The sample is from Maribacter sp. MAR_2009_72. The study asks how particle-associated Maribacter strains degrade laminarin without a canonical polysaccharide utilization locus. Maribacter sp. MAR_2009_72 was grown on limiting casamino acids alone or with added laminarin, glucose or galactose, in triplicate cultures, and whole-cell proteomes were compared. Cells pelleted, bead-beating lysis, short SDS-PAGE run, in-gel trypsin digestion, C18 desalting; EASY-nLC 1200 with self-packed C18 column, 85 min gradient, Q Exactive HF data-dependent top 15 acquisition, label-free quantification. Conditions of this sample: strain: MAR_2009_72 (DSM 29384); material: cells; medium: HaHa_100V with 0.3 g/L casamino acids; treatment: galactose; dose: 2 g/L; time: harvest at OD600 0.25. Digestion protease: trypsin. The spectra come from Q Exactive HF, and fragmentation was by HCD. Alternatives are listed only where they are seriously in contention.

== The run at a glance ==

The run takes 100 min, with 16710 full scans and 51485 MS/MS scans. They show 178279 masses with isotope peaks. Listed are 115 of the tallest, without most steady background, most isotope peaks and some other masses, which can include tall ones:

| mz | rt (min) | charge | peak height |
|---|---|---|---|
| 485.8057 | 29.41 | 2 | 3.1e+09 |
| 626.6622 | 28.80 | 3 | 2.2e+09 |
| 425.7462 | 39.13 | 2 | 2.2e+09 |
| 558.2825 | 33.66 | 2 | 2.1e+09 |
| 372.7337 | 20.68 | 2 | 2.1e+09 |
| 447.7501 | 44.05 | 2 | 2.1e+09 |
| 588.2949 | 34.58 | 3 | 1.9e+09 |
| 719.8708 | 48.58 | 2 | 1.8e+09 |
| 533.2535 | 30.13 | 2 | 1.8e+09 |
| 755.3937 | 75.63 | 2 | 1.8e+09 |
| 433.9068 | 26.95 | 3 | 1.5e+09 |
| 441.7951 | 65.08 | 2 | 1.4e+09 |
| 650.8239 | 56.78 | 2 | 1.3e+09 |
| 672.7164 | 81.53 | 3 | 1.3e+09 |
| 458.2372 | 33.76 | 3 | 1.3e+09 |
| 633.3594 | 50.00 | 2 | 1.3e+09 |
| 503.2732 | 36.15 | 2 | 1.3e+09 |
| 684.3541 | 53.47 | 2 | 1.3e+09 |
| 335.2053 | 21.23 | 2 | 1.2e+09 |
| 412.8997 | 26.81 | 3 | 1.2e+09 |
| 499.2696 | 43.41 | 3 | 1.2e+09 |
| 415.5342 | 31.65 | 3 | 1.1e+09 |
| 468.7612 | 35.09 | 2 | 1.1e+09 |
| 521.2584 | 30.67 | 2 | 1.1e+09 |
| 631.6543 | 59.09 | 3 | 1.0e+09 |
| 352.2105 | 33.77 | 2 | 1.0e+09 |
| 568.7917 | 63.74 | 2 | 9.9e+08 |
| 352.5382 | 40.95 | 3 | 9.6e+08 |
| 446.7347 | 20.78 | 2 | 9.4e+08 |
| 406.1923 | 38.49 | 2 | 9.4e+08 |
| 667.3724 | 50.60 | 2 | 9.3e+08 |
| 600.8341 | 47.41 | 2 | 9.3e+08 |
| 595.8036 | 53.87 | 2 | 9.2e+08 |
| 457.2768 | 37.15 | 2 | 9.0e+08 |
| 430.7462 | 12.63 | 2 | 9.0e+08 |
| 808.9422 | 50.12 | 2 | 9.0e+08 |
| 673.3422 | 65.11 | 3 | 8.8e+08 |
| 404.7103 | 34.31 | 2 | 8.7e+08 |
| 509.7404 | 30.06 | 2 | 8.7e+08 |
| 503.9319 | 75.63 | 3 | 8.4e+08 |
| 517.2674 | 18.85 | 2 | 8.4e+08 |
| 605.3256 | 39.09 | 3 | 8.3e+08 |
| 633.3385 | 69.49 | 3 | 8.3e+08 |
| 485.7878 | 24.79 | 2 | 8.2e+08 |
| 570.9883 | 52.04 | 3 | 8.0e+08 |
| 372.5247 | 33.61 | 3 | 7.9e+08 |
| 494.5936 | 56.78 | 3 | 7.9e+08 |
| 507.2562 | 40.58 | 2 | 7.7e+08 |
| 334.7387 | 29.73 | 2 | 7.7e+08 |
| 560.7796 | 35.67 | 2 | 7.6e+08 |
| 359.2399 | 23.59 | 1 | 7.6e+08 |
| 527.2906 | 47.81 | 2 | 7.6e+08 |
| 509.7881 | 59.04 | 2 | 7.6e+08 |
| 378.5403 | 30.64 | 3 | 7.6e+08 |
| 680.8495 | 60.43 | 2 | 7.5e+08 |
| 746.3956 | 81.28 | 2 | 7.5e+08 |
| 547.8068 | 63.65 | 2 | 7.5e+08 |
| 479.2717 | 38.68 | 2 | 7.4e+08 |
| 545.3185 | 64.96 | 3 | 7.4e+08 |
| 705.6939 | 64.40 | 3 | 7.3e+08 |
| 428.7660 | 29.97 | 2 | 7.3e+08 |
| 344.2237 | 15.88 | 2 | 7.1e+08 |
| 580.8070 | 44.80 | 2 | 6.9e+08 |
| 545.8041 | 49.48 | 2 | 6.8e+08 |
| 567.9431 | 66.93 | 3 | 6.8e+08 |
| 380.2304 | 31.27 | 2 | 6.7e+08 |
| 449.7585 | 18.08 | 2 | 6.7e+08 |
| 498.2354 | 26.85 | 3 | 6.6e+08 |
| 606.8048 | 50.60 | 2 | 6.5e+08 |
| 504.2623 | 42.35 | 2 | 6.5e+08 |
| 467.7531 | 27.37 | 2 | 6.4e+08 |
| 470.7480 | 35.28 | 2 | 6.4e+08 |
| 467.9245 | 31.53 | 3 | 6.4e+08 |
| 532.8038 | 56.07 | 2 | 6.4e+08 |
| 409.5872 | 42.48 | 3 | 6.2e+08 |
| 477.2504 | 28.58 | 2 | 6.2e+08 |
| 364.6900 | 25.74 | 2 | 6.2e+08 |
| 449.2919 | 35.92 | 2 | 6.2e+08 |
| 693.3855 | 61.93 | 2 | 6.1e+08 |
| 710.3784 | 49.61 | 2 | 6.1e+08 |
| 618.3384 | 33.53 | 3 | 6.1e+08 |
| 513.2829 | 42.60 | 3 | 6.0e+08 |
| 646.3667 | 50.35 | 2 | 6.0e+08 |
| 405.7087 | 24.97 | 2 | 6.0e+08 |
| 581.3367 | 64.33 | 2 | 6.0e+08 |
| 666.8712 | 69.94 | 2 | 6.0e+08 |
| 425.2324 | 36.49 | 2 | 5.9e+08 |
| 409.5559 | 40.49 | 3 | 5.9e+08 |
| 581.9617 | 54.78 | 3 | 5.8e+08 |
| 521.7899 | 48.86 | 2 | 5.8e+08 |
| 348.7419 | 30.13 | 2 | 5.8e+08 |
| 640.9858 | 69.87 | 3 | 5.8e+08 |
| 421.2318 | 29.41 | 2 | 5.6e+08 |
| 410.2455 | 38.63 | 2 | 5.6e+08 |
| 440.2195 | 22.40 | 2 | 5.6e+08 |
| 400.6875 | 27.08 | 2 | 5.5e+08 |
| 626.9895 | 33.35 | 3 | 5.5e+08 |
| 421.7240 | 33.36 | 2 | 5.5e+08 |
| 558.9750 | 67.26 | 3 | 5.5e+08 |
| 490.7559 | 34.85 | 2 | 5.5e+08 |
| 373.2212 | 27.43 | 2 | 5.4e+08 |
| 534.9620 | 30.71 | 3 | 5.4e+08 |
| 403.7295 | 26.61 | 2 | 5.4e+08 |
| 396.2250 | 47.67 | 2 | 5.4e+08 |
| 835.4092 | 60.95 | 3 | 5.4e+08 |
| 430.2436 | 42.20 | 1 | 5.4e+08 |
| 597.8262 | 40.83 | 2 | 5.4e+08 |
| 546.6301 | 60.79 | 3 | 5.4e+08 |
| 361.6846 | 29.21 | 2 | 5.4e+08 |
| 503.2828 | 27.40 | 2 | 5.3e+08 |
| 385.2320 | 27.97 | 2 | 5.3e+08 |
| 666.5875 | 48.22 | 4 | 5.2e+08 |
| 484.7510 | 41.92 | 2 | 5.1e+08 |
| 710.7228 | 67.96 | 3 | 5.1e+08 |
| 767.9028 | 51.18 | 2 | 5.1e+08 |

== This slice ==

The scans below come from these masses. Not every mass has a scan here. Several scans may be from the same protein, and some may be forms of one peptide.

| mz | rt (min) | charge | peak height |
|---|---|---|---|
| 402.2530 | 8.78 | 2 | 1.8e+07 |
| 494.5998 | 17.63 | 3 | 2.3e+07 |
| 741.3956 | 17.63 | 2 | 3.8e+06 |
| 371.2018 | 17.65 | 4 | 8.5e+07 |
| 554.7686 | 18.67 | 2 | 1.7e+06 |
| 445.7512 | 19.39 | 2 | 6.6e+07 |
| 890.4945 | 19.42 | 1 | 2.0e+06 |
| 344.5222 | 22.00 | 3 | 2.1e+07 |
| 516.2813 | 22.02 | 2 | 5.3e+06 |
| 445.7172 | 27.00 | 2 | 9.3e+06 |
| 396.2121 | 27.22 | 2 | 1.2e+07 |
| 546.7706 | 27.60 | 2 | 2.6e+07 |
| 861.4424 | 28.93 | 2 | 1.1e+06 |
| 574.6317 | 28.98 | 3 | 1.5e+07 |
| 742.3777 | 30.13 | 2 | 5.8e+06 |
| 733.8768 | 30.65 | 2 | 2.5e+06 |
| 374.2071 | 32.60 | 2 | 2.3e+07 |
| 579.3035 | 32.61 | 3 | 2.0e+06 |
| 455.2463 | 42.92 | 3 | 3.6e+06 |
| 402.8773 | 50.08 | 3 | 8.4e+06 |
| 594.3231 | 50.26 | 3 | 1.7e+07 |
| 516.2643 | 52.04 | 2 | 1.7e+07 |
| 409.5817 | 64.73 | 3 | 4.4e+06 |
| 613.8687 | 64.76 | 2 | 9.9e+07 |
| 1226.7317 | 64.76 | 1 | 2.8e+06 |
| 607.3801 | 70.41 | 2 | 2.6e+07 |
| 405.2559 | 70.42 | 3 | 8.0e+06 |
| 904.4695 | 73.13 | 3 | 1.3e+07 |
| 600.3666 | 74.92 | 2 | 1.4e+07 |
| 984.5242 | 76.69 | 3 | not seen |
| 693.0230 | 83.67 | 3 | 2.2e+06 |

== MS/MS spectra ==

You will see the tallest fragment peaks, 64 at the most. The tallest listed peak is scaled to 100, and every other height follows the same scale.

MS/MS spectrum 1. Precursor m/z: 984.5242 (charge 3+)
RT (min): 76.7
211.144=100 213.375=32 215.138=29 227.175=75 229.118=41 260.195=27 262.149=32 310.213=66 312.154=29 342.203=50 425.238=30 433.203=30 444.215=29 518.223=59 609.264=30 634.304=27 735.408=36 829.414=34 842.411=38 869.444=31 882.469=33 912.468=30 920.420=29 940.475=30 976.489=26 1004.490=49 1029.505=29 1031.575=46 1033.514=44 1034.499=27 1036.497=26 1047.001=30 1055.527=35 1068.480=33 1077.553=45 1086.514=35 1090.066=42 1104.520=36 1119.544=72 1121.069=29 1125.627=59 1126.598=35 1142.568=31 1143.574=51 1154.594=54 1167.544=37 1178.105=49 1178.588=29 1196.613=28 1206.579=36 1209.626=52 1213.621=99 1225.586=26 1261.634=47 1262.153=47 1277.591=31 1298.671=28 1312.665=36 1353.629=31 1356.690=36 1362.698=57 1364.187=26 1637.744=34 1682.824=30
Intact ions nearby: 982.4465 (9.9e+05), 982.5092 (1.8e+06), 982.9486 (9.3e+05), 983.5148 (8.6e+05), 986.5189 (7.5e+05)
Fragment assignments:
- b2, 227.175
- y2, 260.195
- b3-H2O, 310.213
- y18²⁺, 976.489
- y10, 1031.575
- y19²⁺, 1033.514
- y20²⁺, 1090.066
- y21²⁺, 1154.594
- b22-H2O²⁺, 1209.626
- y23²⁺, 1261.634
- b12, 1362.698
Candidate: ILTTTLELNFESSNDKISSENVAAIIK as its M+1 isotope (90%)

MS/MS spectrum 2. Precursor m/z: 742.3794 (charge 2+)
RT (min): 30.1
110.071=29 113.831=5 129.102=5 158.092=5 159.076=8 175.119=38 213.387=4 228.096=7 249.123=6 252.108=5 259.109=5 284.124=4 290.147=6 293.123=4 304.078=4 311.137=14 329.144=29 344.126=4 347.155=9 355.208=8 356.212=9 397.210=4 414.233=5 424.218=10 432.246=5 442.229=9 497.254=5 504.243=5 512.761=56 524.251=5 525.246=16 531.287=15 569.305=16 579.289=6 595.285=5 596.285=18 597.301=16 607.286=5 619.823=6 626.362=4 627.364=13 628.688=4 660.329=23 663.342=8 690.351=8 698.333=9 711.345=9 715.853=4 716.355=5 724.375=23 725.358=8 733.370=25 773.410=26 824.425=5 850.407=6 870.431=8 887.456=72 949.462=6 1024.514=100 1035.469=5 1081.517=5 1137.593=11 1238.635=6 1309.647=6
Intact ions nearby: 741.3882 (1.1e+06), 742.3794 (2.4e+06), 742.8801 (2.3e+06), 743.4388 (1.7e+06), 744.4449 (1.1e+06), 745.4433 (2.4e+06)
Fragment assignments:
- Imm-H, 110.071
- y1-NH3, 158.092
- b2, 159.076
- y1, 175.119
- b3-H2O, 228.096
- internal HN, 252.108
- y2, 290.147
- b4-H2O, 329.144
- b4, 347.155
- b5-H2O, 442.229
- y8-NH3²⁺, 504.243
- y8²⁺, 512.761
- y4, 531.287
- y9²⁺, 569.305
- b6-H2O, 579.289
- b6, 597.301
- y10²⁺, 619.823
- y5, 660.329
- y11²⁺, 663.342
- b7, 711.345
- p-H2O²⁺, 733.370
- y6, 773.410
- b8, 824.425
- y7-NH3, 870.431
- y7, 887.456
- y8, 1024.514
- b10, 1081.517
- y9, 1137.593
- y10, 1238.635
- b12, 1309.647
Candidate: GTSTIHNIEQIDR (99%)
Protein: UDP-N-acetylglucosamine 1-carboxyvinyltransferase (murA, A0ABY0UEW1, Maribacter dokdonensis)

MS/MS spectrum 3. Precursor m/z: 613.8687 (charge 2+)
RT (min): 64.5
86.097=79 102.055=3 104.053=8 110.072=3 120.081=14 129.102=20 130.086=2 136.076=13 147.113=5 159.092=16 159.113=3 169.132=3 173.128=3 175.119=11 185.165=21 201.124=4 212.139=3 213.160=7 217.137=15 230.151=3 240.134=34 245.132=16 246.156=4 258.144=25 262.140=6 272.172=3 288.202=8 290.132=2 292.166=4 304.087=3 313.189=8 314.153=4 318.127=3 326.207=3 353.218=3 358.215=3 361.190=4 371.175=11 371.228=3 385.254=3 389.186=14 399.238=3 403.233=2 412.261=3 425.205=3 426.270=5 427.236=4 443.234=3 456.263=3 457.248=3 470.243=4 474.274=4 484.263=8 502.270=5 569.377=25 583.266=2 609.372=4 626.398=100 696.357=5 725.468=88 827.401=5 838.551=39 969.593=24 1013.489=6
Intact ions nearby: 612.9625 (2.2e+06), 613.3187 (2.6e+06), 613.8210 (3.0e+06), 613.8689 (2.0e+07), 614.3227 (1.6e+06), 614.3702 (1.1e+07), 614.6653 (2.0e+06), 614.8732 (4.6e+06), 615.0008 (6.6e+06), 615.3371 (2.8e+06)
Fragment assignments:
- Imm-L/I, 86.097
- Imm-M, 104.053
- internal SI-CO, 173.128
- y1, 175.119
- internal SI, 201.124
- internal IM-CO, 217.137
- a3, 230.151
- b3-H2O, 240.134
- internal IM, 245.132
- y2, 246.156
- b3, 258.144
- internal IML, 358.215
- a4, 361.190
- b4-H2O, 371.175
- b4, 389.186
- a5, 474.274
- b5-H2O, 484.263
- b5, 502.270
- y5, 569.377
- y6-NH3, 609.372
- y6, 626.398
- y7, 725.468
- y8, 838.551
- y9, 969.593
Candidate: GSIMLVGPLLAR (99%)
Protein: UDP-N-acetylglucosamine 1-carboxyvinyltransferase (murA, A0ABY0UEW1, Maribacter dokdonensis)
Probably mixed in: LVWMLSAYKD, charge 2, m/z 613.32; its peaks: b2 213.160, y2 262.140, b3 399.238, y3 425.205, y6 696.357, y7 827.401

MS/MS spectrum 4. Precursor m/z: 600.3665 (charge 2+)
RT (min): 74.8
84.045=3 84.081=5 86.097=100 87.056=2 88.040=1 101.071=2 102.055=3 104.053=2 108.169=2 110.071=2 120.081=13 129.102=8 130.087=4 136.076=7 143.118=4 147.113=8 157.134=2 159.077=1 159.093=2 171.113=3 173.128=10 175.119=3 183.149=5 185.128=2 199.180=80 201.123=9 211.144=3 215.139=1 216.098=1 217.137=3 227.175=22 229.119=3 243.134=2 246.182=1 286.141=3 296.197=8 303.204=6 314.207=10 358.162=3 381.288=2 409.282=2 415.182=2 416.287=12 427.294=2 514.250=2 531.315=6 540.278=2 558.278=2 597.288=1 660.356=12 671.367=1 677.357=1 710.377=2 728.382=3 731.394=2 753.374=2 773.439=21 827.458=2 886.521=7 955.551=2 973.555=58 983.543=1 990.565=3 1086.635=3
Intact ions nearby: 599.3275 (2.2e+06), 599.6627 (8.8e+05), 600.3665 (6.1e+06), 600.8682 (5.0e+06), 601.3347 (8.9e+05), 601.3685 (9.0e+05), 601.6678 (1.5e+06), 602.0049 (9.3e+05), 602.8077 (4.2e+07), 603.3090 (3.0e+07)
Fragment assignments:
- Imm-E-H2O, 84.045
- Imm-K-NH3, 84.081
- Imm-L/I, 86.097
- Imm-D, 88.040
- Imm-E, 102.055
- y1-H2O, 129.102
- y1-NH3, 130.087
- internal LG-CO, 143.118
- y1, 147.113
- internal LG, 171.113
- internal IS-CO, 173.128
- a2, 199.180
- internal IS, 201.123
- internal LE-CO, 215.139
- b2, 227.175
- internal DL, 229.119
- internal LE, 243.134
- y2, 246.182
- internal DLG, 286.141
- b3-H2O, 296.197
- y3, 303.204
- b3, 314.207
- internal LED, 358.162
- b4-H2O, 409.282
- internal EDLG, 415.182
- y4, 416.287
- b4, 427.294
- y5, 531.315
- y6, 660.356
- y7, 773.439
- y8, 886.521
- y9-H2O, 955.551
- y9, 973.555
- y10, 1086.635
Candidate: LISLLEDLGVK (99%)
Protein: a variant or close relative of UDP-N-acetylglucosamine 1-carboxyvinyltransferase (murA, A0ABY0UEW1, Maribacter dokdonensis)

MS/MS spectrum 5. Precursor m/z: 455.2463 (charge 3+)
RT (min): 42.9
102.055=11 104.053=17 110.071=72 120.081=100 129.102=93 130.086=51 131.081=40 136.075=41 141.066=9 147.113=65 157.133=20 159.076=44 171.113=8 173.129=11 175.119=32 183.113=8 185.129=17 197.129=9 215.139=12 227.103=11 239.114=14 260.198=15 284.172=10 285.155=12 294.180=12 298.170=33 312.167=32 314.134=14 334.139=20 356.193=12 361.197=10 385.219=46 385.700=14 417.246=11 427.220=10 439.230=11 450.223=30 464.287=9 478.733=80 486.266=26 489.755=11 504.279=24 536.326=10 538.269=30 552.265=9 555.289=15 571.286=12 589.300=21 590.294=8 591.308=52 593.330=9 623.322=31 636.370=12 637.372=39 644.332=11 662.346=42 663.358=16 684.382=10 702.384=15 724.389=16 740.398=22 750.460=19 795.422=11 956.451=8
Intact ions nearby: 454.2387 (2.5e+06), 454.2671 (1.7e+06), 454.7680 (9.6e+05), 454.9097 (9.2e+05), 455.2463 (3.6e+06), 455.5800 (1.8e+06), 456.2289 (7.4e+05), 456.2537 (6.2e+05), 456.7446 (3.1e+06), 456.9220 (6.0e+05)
Fragment assignments:
- Imm-E, 102.055
- Imm-H, 110.071
- Imm-F, 120.081
- y1-H2O, 129.102
- y1-NH3, 130.086
- y1, 147.113
- internal TH, 239.114
- y2, 260.198
- b5²⁺, 312.167
- internal FEG, 334.139
- b3, 385.219
- b6²⁺, 385.700
- y7²⁺, 439.230
- b7²⁺, 450.223
- y4, 464.287
- b8²⁺, 478.733
- b4, 486.266
- y8²⁺, 489.755
- y9-H2O²⁺, 538.269
- b9²⁺, 552.265
- y5, 593.330
- b5, 623.322
- y6, 740.398
- b8, 956.451
Candidate: RLDTHFEGFIK as its M+1 isotope (99%)
Protein: UDP-N-acetylglucosamine 1-carboxyvinyltransferase (murA, A0ABY0UEW1, Maribacter dokdonensis)

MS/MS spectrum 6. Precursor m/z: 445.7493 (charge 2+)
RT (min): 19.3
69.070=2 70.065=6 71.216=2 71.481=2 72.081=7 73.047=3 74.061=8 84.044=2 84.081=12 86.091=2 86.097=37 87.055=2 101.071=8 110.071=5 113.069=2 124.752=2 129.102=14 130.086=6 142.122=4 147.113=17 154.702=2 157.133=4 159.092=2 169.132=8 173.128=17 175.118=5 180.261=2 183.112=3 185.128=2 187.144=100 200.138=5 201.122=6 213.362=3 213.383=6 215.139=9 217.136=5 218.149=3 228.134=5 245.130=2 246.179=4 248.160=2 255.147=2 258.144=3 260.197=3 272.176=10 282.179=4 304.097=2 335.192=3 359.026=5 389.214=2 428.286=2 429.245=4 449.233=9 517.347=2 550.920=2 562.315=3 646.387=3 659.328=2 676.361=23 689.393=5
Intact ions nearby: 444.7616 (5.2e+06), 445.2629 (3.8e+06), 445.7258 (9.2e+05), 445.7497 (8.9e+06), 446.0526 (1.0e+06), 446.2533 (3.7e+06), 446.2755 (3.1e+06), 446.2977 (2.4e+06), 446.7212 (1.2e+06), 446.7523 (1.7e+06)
Fragment assignments:
- a1, 74.061
- Imm-K-NH3, 84.081
- Imm-L/I, 86.097
- Imm-N, 87.055
- y1-H2O, 129.102
- y1-NH3, 130.086
- y1, 147.113
- a2, 187.144
- internal IN-CO, 200.138
- b2, 215.139
- internal IN, 228.134
- y2, 248.160
- y3, 335.192
- y4, 449.233
- y5, 562.315
- y6-NH3, 659.328
- y6, 676.361
Candidate: TININSTK (99%)

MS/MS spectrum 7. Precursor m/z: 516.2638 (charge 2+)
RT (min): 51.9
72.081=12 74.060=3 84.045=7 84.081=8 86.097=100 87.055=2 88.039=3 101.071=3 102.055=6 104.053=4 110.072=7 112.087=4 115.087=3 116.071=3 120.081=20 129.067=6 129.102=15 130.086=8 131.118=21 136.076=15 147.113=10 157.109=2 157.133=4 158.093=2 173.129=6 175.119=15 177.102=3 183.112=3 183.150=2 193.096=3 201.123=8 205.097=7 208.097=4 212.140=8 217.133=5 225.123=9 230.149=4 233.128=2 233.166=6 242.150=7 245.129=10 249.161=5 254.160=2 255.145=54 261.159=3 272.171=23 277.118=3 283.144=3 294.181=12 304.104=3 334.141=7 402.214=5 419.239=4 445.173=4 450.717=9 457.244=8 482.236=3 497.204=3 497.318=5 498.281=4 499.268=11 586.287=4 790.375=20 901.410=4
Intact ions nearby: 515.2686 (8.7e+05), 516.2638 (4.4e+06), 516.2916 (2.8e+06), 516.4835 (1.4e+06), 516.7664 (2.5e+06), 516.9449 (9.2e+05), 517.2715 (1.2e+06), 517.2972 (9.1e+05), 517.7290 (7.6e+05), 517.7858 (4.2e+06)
Fragment assignments:
- Imm-E-H2O, 84.045
- Imm-K-NH3, 84.081
- Imm-L/I, 86.097
- Imm-Q, 101.071
- Imm-E, 102.055
- Imm-F, 120.081
- y1-H2O, 129.102
- y1-NH3, 130.086
- Imm-Y, 136.076
- y1, 147.113
- b2-NH3, 225.123
- b2, 242.150
- y2, 294.181
- internal GFE, 334.141
- y7-H2O²⁺, 450.717
- y3, 457.244
- internal GFEY, 497.204
- y4, 586.287
- y6, 790.375
- y7-NH3, 901.410
Candidate: LQGFEYFK (85%)

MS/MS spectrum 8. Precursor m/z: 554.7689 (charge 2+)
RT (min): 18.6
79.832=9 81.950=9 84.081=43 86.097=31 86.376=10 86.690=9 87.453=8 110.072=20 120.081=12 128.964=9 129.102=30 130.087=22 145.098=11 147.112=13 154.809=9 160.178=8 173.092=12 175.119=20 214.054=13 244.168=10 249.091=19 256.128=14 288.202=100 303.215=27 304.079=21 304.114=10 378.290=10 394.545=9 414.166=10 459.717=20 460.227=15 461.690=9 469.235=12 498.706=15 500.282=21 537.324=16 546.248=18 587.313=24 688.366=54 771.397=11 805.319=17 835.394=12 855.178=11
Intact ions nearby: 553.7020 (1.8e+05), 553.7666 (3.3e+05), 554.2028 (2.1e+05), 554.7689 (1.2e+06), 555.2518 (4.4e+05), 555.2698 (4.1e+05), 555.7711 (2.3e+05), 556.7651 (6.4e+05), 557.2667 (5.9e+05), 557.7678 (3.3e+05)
Fragment assignments:
- Imm-L/I, 86.097
- a2, 145.098
- b2, 173.092
- y1, 175.119
- internal TM[+15.9949], 249.091
- b3-H2O, 256.128
- y2, 288.202
- y8-H2O²⁺, 459.717
- y4, 500.282
- p-NH3²⁺, 546.248
- y5, 587.313
- y6, 688.366
- y7-CH4SO, 771.397
- y7, 835.394
Candidate: ATTM[+15.9949]TSPDIR (99%)
Protein: UDP-N-acetylglucosamine 1-carboxyvinyltransferase (murA, A0ABY0UEW1, Maribacter dokdonensis)

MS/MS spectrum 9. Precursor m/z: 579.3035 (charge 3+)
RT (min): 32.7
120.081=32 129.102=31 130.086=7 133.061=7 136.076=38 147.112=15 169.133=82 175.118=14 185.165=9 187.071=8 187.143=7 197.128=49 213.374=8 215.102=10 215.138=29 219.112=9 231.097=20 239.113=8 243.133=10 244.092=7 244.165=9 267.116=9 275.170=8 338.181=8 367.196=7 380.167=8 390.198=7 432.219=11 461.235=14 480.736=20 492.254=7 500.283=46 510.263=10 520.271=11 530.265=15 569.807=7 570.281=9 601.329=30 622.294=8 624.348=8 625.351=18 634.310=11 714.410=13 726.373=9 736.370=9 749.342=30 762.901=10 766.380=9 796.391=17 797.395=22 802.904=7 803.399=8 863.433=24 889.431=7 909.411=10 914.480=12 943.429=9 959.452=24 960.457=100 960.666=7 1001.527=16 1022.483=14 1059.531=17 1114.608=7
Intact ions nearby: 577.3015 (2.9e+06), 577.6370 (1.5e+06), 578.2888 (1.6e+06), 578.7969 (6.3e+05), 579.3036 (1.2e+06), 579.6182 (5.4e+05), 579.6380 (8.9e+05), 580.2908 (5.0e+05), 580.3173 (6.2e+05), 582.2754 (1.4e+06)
Fragment assignments:
- y1-H2O, 129.102
- y1-NH3, 130.086
- y1, 147.112
- a2, 215.138
- b2, 243.133
- internal EGG, 244.092
- y3, 275.170
- internal GGHQ, 380.167
- y10-H2O²⁺, 492.254
- y5, 500.283
- y6, 601.329
- b6, 622.294
- y7, 714.410
- y16-H2O²⁺, 802.904
- y16-NH3²⁺, 803.399
- y9, 914.480
- y10, 1001.527
- b10, 1022.483
- y11, 1114.608
Candidate: IEGGHQLSGE[+14.0157]ITPQGAK (85%)
Protein: UDP-N-acetylglucosamine 1-carboxyvinyltransferase (murA, A0ABY0UEW1, Maribacter dokdonensis)

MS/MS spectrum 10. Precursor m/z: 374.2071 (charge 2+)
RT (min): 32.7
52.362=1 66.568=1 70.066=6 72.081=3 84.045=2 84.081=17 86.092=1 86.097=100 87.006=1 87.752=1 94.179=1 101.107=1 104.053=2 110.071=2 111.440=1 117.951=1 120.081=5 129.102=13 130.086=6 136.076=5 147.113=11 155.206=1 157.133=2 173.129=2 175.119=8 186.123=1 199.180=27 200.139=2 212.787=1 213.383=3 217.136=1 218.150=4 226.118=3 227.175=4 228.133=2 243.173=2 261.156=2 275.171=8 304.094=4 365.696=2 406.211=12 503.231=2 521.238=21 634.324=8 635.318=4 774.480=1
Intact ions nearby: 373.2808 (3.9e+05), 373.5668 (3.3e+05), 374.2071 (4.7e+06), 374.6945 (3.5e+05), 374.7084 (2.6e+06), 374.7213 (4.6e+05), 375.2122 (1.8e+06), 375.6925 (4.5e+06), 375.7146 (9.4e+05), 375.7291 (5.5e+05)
Fragment assignments:
- Imm-K-NH3, 84.081
- Imm-L/I, 86.097
- Imm-K, 101.107
- Imm-M, 104.053
- y1-H2O, 129.102
- y1-NH3, 130.086
- y1, 147.113
- a2, 199.180
- y2-H2O, 200.139
- y2, 218.150
- b2, 227.175
- y3, 275.171
- internal DMG, 304.094
- p-NH3²⁺, 365.696
- y4, 406.211
- y5-H2O, 503.231
- y5, 521.238
- y6, 634.324
Candidate: LLDMGAK (99%)
Protein: UDP-N-acetylglucosamine 1-carboxyvinyltransferase (murA, A0ABY0UEW1, Maribacter dokdonensis)

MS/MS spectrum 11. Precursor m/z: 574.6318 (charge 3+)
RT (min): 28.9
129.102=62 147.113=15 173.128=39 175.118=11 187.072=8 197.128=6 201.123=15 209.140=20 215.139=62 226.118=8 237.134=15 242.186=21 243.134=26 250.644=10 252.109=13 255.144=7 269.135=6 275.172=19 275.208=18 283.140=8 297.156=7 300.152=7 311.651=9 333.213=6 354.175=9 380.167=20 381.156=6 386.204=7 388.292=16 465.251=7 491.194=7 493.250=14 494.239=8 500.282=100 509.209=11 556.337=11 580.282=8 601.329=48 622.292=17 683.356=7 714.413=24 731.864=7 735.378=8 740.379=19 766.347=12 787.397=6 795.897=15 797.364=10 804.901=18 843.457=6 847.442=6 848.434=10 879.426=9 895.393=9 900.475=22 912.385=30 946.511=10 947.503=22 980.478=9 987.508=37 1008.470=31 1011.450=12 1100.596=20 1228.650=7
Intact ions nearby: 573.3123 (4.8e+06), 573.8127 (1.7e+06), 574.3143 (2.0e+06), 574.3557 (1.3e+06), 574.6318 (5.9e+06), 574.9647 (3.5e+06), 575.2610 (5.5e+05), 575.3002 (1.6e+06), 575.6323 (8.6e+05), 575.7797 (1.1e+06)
Relative to scan 9, this peptide measures about 14.02 Da lighter. Shared peaks include that scan's b2, b6, y1, y3, y5, y6 and y7. Moved by the same mass: scan 9's b10 to 1008.470, y9 to 900.475, y10 to 987.508, y11 to 1100.596.
Fragment assignments:
- y1-H2O, 129.102
- y1, 147.113
- internal EG, 187.072
- y2-NH3, 201.123
- a2, 215.139
- internal PQ, 226.118
- b2, 243.134
- y5²⁺, 250.644
- internal GGH, 252.109
- y3, 275.172
- internal PQG, 283.140
- b3, 300.152
- b6²⁺, 311.651
- internal PQGA, 354.175
- internal GGHQ, 380.167
- y4-NH3, 386.204
- b5, 494.239
- y5, 500.282
- y6, 601.329
- b6, 622.292
- y13²⁺, 683.356
- y7, 714.413
- y15-NH3²⁺, 731.864
- b7, 735.378
- y15²⁺, 740.379
- y16-H2O²⁺, 795.897
- y16²⁺, 804.901
- y8, 843.457
- b9, 879.426
- y9, 900.475
- a10, 980.478
- y10, 987.508
- b10, 1008.470
- y11, 1100.596
- y12, 1228.650
Candidate: IEGGHQLSGEITPQGAK (99%)
Protein: UDP-N-acetylglucosamine 1-carboxyvinyltransferase (murA, A0ABY0UEW1, Maribacter dokdonensis)

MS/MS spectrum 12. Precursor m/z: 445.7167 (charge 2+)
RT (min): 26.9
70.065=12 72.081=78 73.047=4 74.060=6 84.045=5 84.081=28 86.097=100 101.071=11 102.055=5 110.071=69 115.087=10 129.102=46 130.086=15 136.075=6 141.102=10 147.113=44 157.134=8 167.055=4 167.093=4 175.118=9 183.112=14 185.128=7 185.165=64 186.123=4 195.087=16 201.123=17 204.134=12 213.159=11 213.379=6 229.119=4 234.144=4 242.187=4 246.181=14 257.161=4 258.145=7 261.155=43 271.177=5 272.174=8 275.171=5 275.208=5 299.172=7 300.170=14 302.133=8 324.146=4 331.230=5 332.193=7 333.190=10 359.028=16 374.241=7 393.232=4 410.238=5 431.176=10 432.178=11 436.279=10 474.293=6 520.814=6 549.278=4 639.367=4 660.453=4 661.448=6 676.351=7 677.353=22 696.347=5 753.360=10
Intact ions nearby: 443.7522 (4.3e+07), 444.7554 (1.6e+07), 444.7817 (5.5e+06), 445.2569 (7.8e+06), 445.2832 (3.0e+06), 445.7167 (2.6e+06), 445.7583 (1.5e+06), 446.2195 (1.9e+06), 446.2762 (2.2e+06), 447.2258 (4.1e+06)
Fragment assignments:
- Imm-T, 74.060
- Imm-H, 110.071
- a2, 167.093
- y1, 175.118
- b2, 195.087
- b3-H2O, 324.146
- y4, 549.278
- y5, 696.347
- y6, 753.360
Candidate: HGFWSTR (60%)

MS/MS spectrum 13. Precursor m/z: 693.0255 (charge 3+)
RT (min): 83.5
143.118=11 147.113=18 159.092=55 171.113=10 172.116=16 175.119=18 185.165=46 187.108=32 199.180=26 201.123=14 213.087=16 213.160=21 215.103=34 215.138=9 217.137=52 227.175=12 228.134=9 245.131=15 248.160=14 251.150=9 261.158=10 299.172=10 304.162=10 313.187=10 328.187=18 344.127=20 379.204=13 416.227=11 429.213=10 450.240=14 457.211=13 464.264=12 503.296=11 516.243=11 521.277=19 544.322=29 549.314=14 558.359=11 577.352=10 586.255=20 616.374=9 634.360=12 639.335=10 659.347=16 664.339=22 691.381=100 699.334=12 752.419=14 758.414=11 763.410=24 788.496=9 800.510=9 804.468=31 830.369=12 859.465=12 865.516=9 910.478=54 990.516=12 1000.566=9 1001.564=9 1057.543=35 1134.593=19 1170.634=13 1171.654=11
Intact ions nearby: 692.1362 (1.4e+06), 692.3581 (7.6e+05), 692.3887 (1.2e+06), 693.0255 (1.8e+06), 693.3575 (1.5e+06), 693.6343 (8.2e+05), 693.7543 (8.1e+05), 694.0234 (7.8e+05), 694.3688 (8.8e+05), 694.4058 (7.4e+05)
Fragment assignments:
- y1, 147.113
- Imm-W, 159.092
- a2, 217.137
- b2, 245.131
- y2, 248.160
- internal GLAA, 313.187
- internal PDM, 344.127
- y3, 379.204
- y4, 450.240
- b4, 457.211
- y5, 521.277
- internal PDMIE, 586.255
- y6, 634.360
- y7, 691.381
- internal PDMIEI, 699.334
- y8, 804.468
- b7, 830.369
- y11, 1134.593
Candidate: MLPDMIEIGSWIGLAAMTK (99%)
Protein: UDP-N-acetylglucosamine 1-carboxyvinyltransferase (murA, A0ABY0UEW1, Maribacter dokdonensis)
Probably mixed in: DVLFFVDNIFR, charge 2, m/z 692.87; its peaks: y1 175.119, b2 215.103, b3 328.187, y4 549.314, y5 664.339, y6 763.410, y7 910.478, y8 1057.543, y9 1170.634

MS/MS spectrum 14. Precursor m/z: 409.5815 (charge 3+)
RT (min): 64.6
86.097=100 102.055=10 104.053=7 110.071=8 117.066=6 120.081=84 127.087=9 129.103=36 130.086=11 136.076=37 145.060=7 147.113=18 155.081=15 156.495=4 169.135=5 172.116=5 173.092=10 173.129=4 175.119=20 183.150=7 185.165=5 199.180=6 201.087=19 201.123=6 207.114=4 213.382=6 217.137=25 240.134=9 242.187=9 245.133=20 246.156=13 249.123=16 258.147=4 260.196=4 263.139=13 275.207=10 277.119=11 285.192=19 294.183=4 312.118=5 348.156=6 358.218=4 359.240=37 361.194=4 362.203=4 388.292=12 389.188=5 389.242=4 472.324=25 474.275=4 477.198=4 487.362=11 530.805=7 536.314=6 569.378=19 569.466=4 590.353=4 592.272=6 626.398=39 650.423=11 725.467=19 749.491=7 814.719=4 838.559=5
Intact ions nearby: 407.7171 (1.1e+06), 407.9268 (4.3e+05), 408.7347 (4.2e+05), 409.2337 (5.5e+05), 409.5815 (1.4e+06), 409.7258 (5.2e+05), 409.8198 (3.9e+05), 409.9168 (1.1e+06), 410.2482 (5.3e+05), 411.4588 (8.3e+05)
The same neutral mass as scan 3, at another charge and at about the same time. Shared peaks include that scan's b3, b4, y1, y2, y5, y6, y7 and y8.
Fragment assignments:
- Imm-L/I, 86.097
- Imm-M, 104.053
- a2, 117.066
- b2, 145.060
- y1, 175.119
- b3-H2O, 240.134
- y2, 246.156
- b3, 258.147
- y5²⁺, 285.192
- internal IML, 358.218
- y3, 359.240
- b4, 389.188
- y4, 472.324
- y5, 569.378
- y6, 626.398
- y7, 725.467
- y8, 838.559
Candidate: GSIMLVGPLLAR (99%)
Protein: UDP-N-acetylglucosamine 1-carboxyvinyltransferase (murA, A0ABY0UEW1, Maribacter dokdonensis)
Probably mixed in: FEAEVYVLKK, charge 3, m/z 409.23; its peaks: y1 147.113, y2 275.207, b2 277.119, b3 348.156, y3 388.292, b4 477.198, y4 487.362, y5 650.423, y6 749.491

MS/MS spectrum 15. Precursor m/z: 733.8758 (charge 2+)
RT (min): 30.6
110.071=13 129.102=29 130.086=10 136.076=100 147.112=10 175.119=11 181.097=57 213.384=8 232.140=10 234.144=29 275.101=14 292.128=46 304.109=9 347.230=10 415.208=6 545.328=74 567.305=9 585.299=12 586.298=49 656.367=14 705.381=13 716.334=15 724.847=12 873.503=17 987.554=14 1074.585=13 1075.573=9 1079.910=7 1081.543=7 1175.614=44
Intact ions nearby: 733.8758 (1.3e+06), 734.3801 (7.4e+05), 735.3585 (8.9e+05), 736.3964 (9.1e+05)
Fragment assignments:
- y1-H2O, 129.102
- y1-NH3, 130.086
- Imm-Y, 136.076
- y1, 147.112
- y2, 234.144
- b2-NH3, 275.101
- b2, 292.128
- y3, 347.230
- y5, 545.328
- y6-NH3, 656.367
- y8, 873.503
- y9, 987.554
- y10, 1074.585
- y11, 1175.614
Candidate: YQTSNSLQPTISK (99%)

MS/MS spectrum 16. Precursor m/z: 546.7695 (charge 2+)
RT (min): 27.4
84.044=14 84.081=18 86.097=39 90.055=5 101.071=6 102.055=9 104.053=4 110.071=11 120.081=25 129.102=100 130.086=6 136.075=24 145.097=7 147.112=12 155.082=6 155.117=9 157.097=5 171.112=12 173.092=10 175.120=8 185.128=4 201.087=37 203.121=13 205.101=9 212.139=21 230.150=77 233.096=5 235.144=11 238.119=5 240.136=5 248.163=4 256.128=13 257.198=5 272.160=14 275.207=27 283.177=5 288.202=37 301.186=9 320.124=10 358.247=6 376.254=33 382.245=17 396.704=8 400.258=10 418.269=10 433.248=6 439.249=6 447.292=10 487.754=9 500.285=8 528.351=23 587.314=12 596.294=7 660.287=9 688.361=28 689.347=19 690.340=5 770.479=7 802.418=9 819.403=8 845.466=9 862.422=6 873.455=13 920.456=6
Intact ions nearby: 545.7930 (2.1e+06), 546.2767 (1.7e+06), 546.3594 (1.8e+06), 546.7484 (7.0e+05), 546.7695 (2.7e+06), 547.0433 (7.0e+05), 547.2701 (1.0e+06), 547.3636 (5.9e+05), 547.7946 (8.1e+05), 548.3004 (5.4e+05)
Against scan 8, the neutral mass is about 16.00 Da lighter. Recurring here: that scan's b2, y1, y2, y4, y5 and y6. Moved by the same mass: that scan's y7 to 819.403.
Fragment assignments:
- Imm-L/I, 86.097
- Imm-M, 104.053
- a2, 145.097
- b2-H2O, 155.082
- b2, 173.092
- y1, 175.120
- b3-H2O, 256.128
- y2, 288.202
- y4, 500.285
- y5, 587.314
- y6, 688.361
- y7, 819.403
- y8, 920.456
Candidate: ATTMTSPDIR (99%)
Protein: UDP-N-acetylglucosamine 1-carboxyvinyltransferase (murA, A0ABY0UEW1, Maribacter dokdonensis)

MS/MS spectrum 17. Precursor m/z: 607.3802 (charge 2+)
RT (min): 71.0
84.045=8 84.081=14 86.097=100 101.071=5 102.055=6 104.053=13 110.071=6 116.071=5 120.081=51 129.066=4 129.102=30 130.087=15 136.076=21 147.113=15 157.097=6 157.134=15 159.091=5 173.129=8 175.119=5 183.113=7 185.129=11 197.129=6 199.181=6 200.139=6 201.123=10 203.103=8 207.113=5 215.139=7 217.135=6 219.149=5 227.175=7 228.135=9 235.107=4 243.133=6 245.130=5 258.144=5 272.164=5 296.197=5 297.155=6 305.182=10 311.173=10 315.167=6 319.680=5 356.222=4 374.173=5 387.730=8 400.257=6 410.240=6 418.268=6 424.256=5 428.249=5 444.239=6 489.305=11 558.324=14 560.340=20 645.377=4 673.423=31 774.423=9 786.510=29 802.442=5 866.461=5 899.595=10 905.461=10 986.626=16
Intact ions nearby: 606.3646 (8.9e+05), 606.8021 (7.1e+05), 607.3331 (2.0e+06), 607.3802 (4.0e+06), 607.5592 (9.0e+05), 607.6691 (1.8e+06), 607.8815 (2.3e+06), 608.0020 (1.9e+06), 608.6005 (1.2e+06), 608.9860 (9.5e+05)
Fragment assignments:
- Imm-K-NH3, 84.081
- Imm-L/I, 86.097
- a2, 101.071
- b2, 129.066
- y1-H2O, 129.102
- y1-NH3, 130.087
- y1, 147.113
- internal GV, 157.097
- internal IA-CO, 157.134
- internal IA, 185.129
- internal LL-CO, 199.181
- a3, 200.139
- y2-NH3, 201.123
- internal LL, 227.175
- b3, 228.135
- y6-NH3²⁺, 272.164
- b4-H2O, 297.155
- y3, 305.182
- b4, 315.167
- y4-H2O, 400.257
- b5-H2O, 410.240
- y4, 418.268
- b5, 428.249
- y5, 489.305
- y6, 560.340
- y7, 673.423
- y8, 786.510
- y9, 899.595
- y10, 986.626
Candidate: AGVSLLIAALSAK (99%)
Protein: UDP-N-acetylglucosamine 1-carboxyvinyltransferase (murA, A0ABY0UEW1, Maribacter dokdonensis)

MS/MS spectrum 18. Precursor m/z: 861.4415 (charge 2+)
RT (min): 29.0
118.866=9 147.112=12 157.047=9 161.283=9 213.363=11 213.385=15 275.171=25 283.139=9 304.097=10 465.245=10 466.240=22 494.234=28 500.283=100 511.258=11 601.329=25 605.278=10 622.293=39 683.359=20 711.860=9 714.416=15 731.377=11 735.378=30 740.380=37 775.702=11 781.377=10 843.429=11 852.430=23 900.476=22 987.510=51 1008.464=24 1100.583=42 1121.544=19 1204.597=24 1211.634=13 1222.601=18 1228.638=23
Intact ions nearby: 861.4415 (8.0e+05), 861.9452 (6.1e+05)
The same neutral mass as scan 11, at another charge and at about the same time. Recurring here: scan 11's y6, y7, y9, y10, y11, y12, y13²⁺ and y15²⁺.
Fragment assignments:
- y1, 147.112
- y3, 275.171
- internal PQG, 283.139
- a5, 466.240
- b5, 494.234
- y5, 500.283
- y6, 601.329
- b6, 622.293
- y13²⁺, 683.359
- y14²⁺, 711.860
- y7, 714.416
- y15-H2O²⁺, 731.377
- b7, 735.378
- y15²⁺, 740.380
- p-H2O²⁺, 852.430
- y9, 900.476
- y10, 987.510
- b10, 1008.464
- y11, 1100.583
- b11, 1121.544
- b12-H2O, 1204.597
- y12-NH3, 1211.634
- b12, 1222.601
- y12, 1228.638
Candidate: IEGGHQLSGEITPQGAK (99%)
Protein: UDP-N-acetylglucosamine 1-carboxyvinyltransferase (murA, A0ABY0UEW1, Maribacter dokdonensis)

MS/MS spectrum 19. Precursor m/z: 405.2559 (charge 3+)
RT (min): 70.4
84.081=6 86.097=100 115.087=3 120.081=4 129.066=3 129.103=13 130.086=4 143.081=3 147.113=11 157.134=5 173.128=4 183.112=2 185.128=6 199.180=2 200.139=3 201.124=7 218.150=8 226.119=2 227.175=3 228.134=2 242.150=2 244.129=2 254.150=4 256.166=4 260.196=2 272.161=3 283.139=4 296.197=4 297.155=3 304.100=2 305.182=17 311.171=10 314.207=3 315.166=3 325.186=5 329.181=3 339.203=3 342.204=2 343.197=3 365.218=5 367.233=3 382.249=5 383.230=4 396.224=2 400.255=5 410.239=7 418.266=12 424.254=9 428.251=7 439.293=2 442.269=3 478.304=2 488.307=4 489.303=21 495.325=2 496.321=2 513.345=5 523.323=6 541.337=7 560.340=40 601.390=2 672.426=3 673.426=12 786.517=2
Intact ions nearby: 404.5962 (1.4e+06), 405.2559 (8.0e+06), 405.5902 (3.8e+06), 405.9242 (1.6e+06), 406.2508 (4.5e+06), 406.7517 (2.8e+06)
The same neutral mass as scan 17, in a different charge state. Recurring here: that scan's b4, b5, y1, y3, y4, y5, y6 and y7.
Fragment assignments:
- Imm-K-NH3, 84.081
- Imm-L/I, 86.097
- internal AA-CO, 115.087
- b2, 129.066
- y1-H2O, 129.103
- y1-NH3, 130.086
- internal AA, 143.081
- y1, 147.113
- internal IA-CO, 157.134
- internal IA, 185.128
- internal LL-CO, 199.180
- a3, 200.139
- y2-NH3, 201.124
- y2, 218.150
- internal GVS-H2O, 226.119
- internal LL, 227.175
- b3, 228.134
- internal GVS, 244.129
- internal IAA, 256.166
- y6-NH3²⁺, 272.161
- internal SLL-H2O, 296.197
- b4-H2O, 297.155
- y3, 305.182
- internal SLL, 314.207
- b4, 315.166
- internal AALS, 343.197
- y4-H2O, 400.255
- b5-H2O, 410.239
- y4, 418.266
- b5, 428.251
- y5, 489.303
- b6-H2O, 523.323
- b6, 541.337
- y6, 560.340
- y7, 673.426
Candidate: AGVSLLIAALSAK (99%)
Protein: UDP-N-acetylglucosamine 1-carboxyvinyltransferase (murA, A0ABY0UEW1, Maribacter dokdonensis)

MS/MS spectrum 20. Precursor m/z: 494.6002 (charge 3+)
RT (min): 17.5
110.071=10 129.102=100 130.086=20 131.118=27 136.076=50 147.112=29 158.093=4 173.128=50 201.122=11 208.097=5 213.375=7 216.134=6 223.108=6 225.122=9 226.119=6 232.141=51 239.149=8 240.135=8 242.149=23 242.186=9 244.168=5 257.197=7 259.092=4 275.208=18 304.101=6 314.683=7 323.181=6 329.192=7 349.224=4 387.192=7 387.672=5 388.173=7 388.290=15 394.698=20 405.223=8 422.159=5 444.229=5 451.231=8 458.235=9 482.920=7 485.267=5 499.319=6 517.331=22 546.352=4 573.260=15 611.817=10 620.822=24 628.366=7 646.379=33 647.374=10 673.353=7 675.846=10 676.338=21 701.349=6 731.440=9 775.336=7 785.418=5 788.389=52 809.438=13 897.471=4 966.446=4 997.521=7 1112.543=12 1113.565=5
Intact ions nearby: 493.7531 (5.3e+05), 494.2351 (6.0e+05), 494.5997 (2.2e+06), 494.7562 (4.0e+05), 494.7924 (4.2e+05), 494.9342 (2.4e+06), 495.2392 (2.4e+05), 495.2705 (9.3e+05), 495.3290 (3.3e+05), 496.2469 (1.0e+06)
Fragment assignments:
- y1-H2O, 129.102
- y1-NH3, 130.086
- Imm-Y, 136.076
- y1, 147.112
- b2-NH3, 225.122
- b2, 242.149
- y2-H2O, 257.197
- y2, 275.208
- y5-H2O²⁺, 314.683
- y3, 388.290
- y6²⁺, 405.223
- b4, 485.267
- y4-H2O, 499.319
- y4, 517.331
- y10-H2O²⁺, 611.817
- y10²⁺, 620.822
- y5-H2O, 628.366
- y5, 646.379
- b6, 673.353
- y11-H2O²⁺, 675.846
- y11-NH3²⁺, 676.338
- y6, 809.438
- y8, 997.521
- y9, 1112.543
Candidate: LQKDTSYEEIKK (99%)

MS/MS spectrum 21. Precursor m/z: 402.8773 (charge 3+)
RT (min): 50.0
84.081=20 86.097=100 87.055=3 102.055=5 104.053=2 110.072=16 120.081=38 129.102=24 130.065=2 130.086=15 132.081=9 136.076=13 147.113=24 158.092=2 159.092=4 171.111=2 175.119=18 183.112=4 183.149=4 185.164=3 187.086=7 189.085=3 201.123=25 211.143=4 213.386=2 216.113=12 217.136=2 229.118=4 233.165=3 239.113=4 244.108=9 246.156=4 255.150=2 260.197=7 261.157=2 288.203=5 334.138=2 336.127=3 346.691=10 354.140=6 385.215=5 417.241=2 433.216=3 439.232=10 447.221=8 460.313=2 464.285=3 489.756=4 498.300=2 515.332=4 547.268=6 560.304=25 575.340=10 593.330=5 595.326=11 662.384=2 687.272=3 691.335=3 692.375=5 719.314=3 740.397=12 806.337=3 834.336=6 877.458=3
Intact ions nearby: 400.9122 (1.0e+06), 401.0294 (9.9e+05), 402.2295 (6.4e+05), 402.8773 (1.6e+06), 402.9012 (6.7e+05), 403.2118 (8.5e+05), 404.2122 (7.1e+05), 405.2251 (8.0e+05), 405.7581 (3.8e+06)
Fragment assignments:
- Imm-K-NH3, 84.081
- Imm-L/I, 86.097
- Imm-E, 102.055
- Imm-H, 110.072
- Imm-F, 120.081
- y1-H2O, 129.102
- y1-NH3, 130.086
- y1, 147.113
- a2, 201.123
- b2, 229.118
- internal TH, 239.113
- y2, 260.197
- internal FEG, 334.138
- internal DTH, 354.140
- y7²⁺, 439.232
- internal EGFI, 447.221
- y4, 464.285
- y8²⁺, 489.756
- y9²⁺, 547.268
- y5, 593.330
- y6, 740.397
- y7, 877.458
Candidate: LDTHFEGFIK (99%)
Protein: UDP-N-acetylglucosamine 1-carboxyvinyltransferase (murA, A0ABY0UEW1, Maribacter dokdonensis)

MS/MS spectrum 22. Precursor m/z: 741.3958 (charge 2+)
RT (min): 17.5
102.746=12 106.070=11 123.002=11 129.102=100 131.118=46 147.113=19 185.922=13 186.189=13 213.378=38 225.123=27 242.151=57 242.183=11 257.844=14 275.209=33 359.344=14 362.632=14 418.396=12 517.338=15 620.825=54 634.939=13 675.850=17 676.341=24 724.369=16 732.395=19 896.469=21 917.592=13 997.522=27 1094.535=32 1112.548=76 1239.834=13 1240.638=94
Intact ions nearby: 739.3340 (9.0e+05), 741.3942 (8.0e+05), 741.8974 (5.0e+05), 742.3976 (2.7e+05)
The same neutral mass as scan 20, in a different charge state and at about the same time. The peaks in common include that scan's b2, y1, y2, y4, y8, y9 and y10²⁺.
Fragment assignments:
- y1-H2O, 129.102
- y1, 147.113
- b2-NH3, 225.123
- b2, 242.151
- y2, 275.209
- y4, 517.338
- y10²⁺, 620.825
- y11-H2O²⁺, 675.850
- y11-NH3²⁺, 676.341
- p-H2O²⁺, 732.395
- y7, 896.469
- y8, 997.522
- y9-H2O, 1094.535
- y9, 1112.548
- y10, 1240.638
Candidate: LQKDTSYEEIKK (99%)

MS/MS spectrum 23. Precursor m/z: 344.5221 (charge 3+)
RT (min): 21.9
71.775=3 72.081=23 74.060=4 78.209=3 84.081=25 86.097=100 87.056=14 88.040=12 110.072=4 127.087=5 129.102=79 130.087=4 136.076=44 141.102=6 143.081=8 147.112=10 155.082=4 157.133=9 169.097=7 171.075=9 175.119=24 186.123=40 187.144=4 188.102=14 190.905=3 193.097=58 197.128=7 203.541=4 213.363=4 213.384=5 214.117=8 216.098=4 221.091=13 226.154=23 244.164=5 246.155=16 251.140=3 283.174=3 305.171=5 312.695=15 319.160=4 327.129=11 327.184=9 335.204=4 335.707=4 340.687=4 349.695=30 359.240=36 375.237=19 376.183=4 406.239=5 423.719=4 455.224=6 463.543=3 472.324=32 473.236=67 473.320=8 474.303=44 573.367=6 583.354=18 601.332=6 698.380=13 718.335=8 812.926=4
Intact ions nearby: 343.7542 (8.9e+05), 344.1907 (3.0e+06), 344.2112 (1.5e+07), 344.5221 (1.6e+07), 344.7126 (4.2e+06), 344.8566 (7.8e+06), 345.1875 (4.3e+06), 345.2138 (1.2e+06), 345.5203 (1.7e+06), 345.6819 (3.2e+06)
Fragment assignments:
- y1²⁺, 74.060
- Imm-K-NH3, 84.081
- Imm-L/I, 86.097
- Imm-D, 88.040
- y1-H2O, 129.102
- y1-NH3, 130.087
- Imm-Y, 136.076
- y1, 147.112
- a2, 193.097
- b2, 221.091
- internal KPG, 283.174
- y3, 319.160
- internal PGGD, 327.129
- y7-H2O²⁺, 340.687
- y7²⁺, 349.695
- y4, 376.183
- y8²⁺, 406.239
- y5-H2O, 455.224
- y5, 473.236
- y6, 601.332
- y7, 698.380
Candidate: GYIPKPGGDK (99%)
Protein: UDP-N-acetylglucosamine 1-carboxyvinyltransferase (murA, A0ABY0UEW1, Maribacter dokdonensis)

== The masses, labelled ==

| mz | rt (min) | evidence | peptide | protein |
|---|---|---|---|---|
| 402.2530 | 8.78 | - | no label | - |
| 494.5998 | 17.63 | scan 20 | LQKDTSYEEIKK | - |
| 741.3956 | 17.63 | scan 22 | LQKDTSYEEIKK | - |
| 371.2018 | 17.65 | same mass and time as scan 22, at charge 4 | LQKDTSYEEIKK | - |
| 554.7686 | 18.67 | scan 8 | ATTM[+15.9949]TSPDIR | murA |
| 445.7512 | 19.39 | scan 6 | TININSTK | - |
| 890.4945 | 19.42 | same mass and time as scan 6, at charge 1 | TININSTK | - |
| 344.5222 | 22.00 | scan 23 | GYIPKPGGDK | murA |
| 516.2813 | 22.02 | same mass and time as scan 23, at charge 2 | GYIPKPGGDK | murA |
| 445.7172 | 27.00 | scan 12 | HGFWSTR (uncertain) | - |
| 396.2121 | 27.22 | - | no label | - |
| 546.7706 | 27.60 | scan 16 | ATTMTSPDIR | murA |
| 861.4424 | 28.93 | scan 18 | IEGGHQLSGEITPQGAK | murA |
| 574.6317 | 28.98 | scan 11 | IEGGHQLSGEITPQGAK | murA |
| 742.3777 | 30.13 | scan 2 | GTSTIHNIEQIDR | murA |
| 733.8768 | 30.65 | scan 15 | YQTSNSLQPTISK | - |
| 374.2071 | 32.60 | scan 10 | LLDMGAK | murA |
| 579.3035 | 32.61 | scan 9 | IEGGHQLSGE[+14.0157]ITPQGAK | murA |
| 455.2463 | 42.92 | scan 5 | RLDTHFEGFIK as its M+1 isotope | murA |
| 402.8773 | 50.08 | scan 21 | LDTHFEGFIK | murA |
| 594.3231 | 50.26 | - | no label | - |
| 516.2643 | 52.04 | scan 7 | LQGFEYFK | - |
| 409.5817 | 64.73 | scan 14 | GSIMLVGPLLAR | murA |
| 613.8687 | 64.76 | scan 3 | GSIMLVGPLLAR | murA |
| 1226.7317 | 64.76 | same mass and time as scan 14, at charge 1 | GSIMLVGPLLAR | murA |
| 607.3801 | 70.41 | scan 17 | AGVSLLIAALSAK | murA |
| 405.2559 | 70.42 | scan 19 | AGVSLLIAALSAK | murA |
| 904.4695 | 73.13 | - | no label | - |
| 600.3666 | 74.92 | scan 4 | LISLLEDLGVK | a variant or close relative of murA |
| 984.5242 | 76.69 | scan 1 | ILTTTLELNFESSNDKISSENVAAIIK as its M+1 isotope | - |
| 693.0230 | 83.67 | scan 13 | MLPDMIEIGSWIGLAAMTK | murA |

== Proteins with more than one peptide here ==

- Scans 2, 3, 4, 5, 8, 9, 10, 11, 13, 14, 16, 17, 18, 19, 21 and 23: 11 peptides of UDP-N-acetylglucosamine 1-carboxyvinyltransferase (murA, A0ABY0UEW1, Maribacter dokdonensis) or of its close relatives.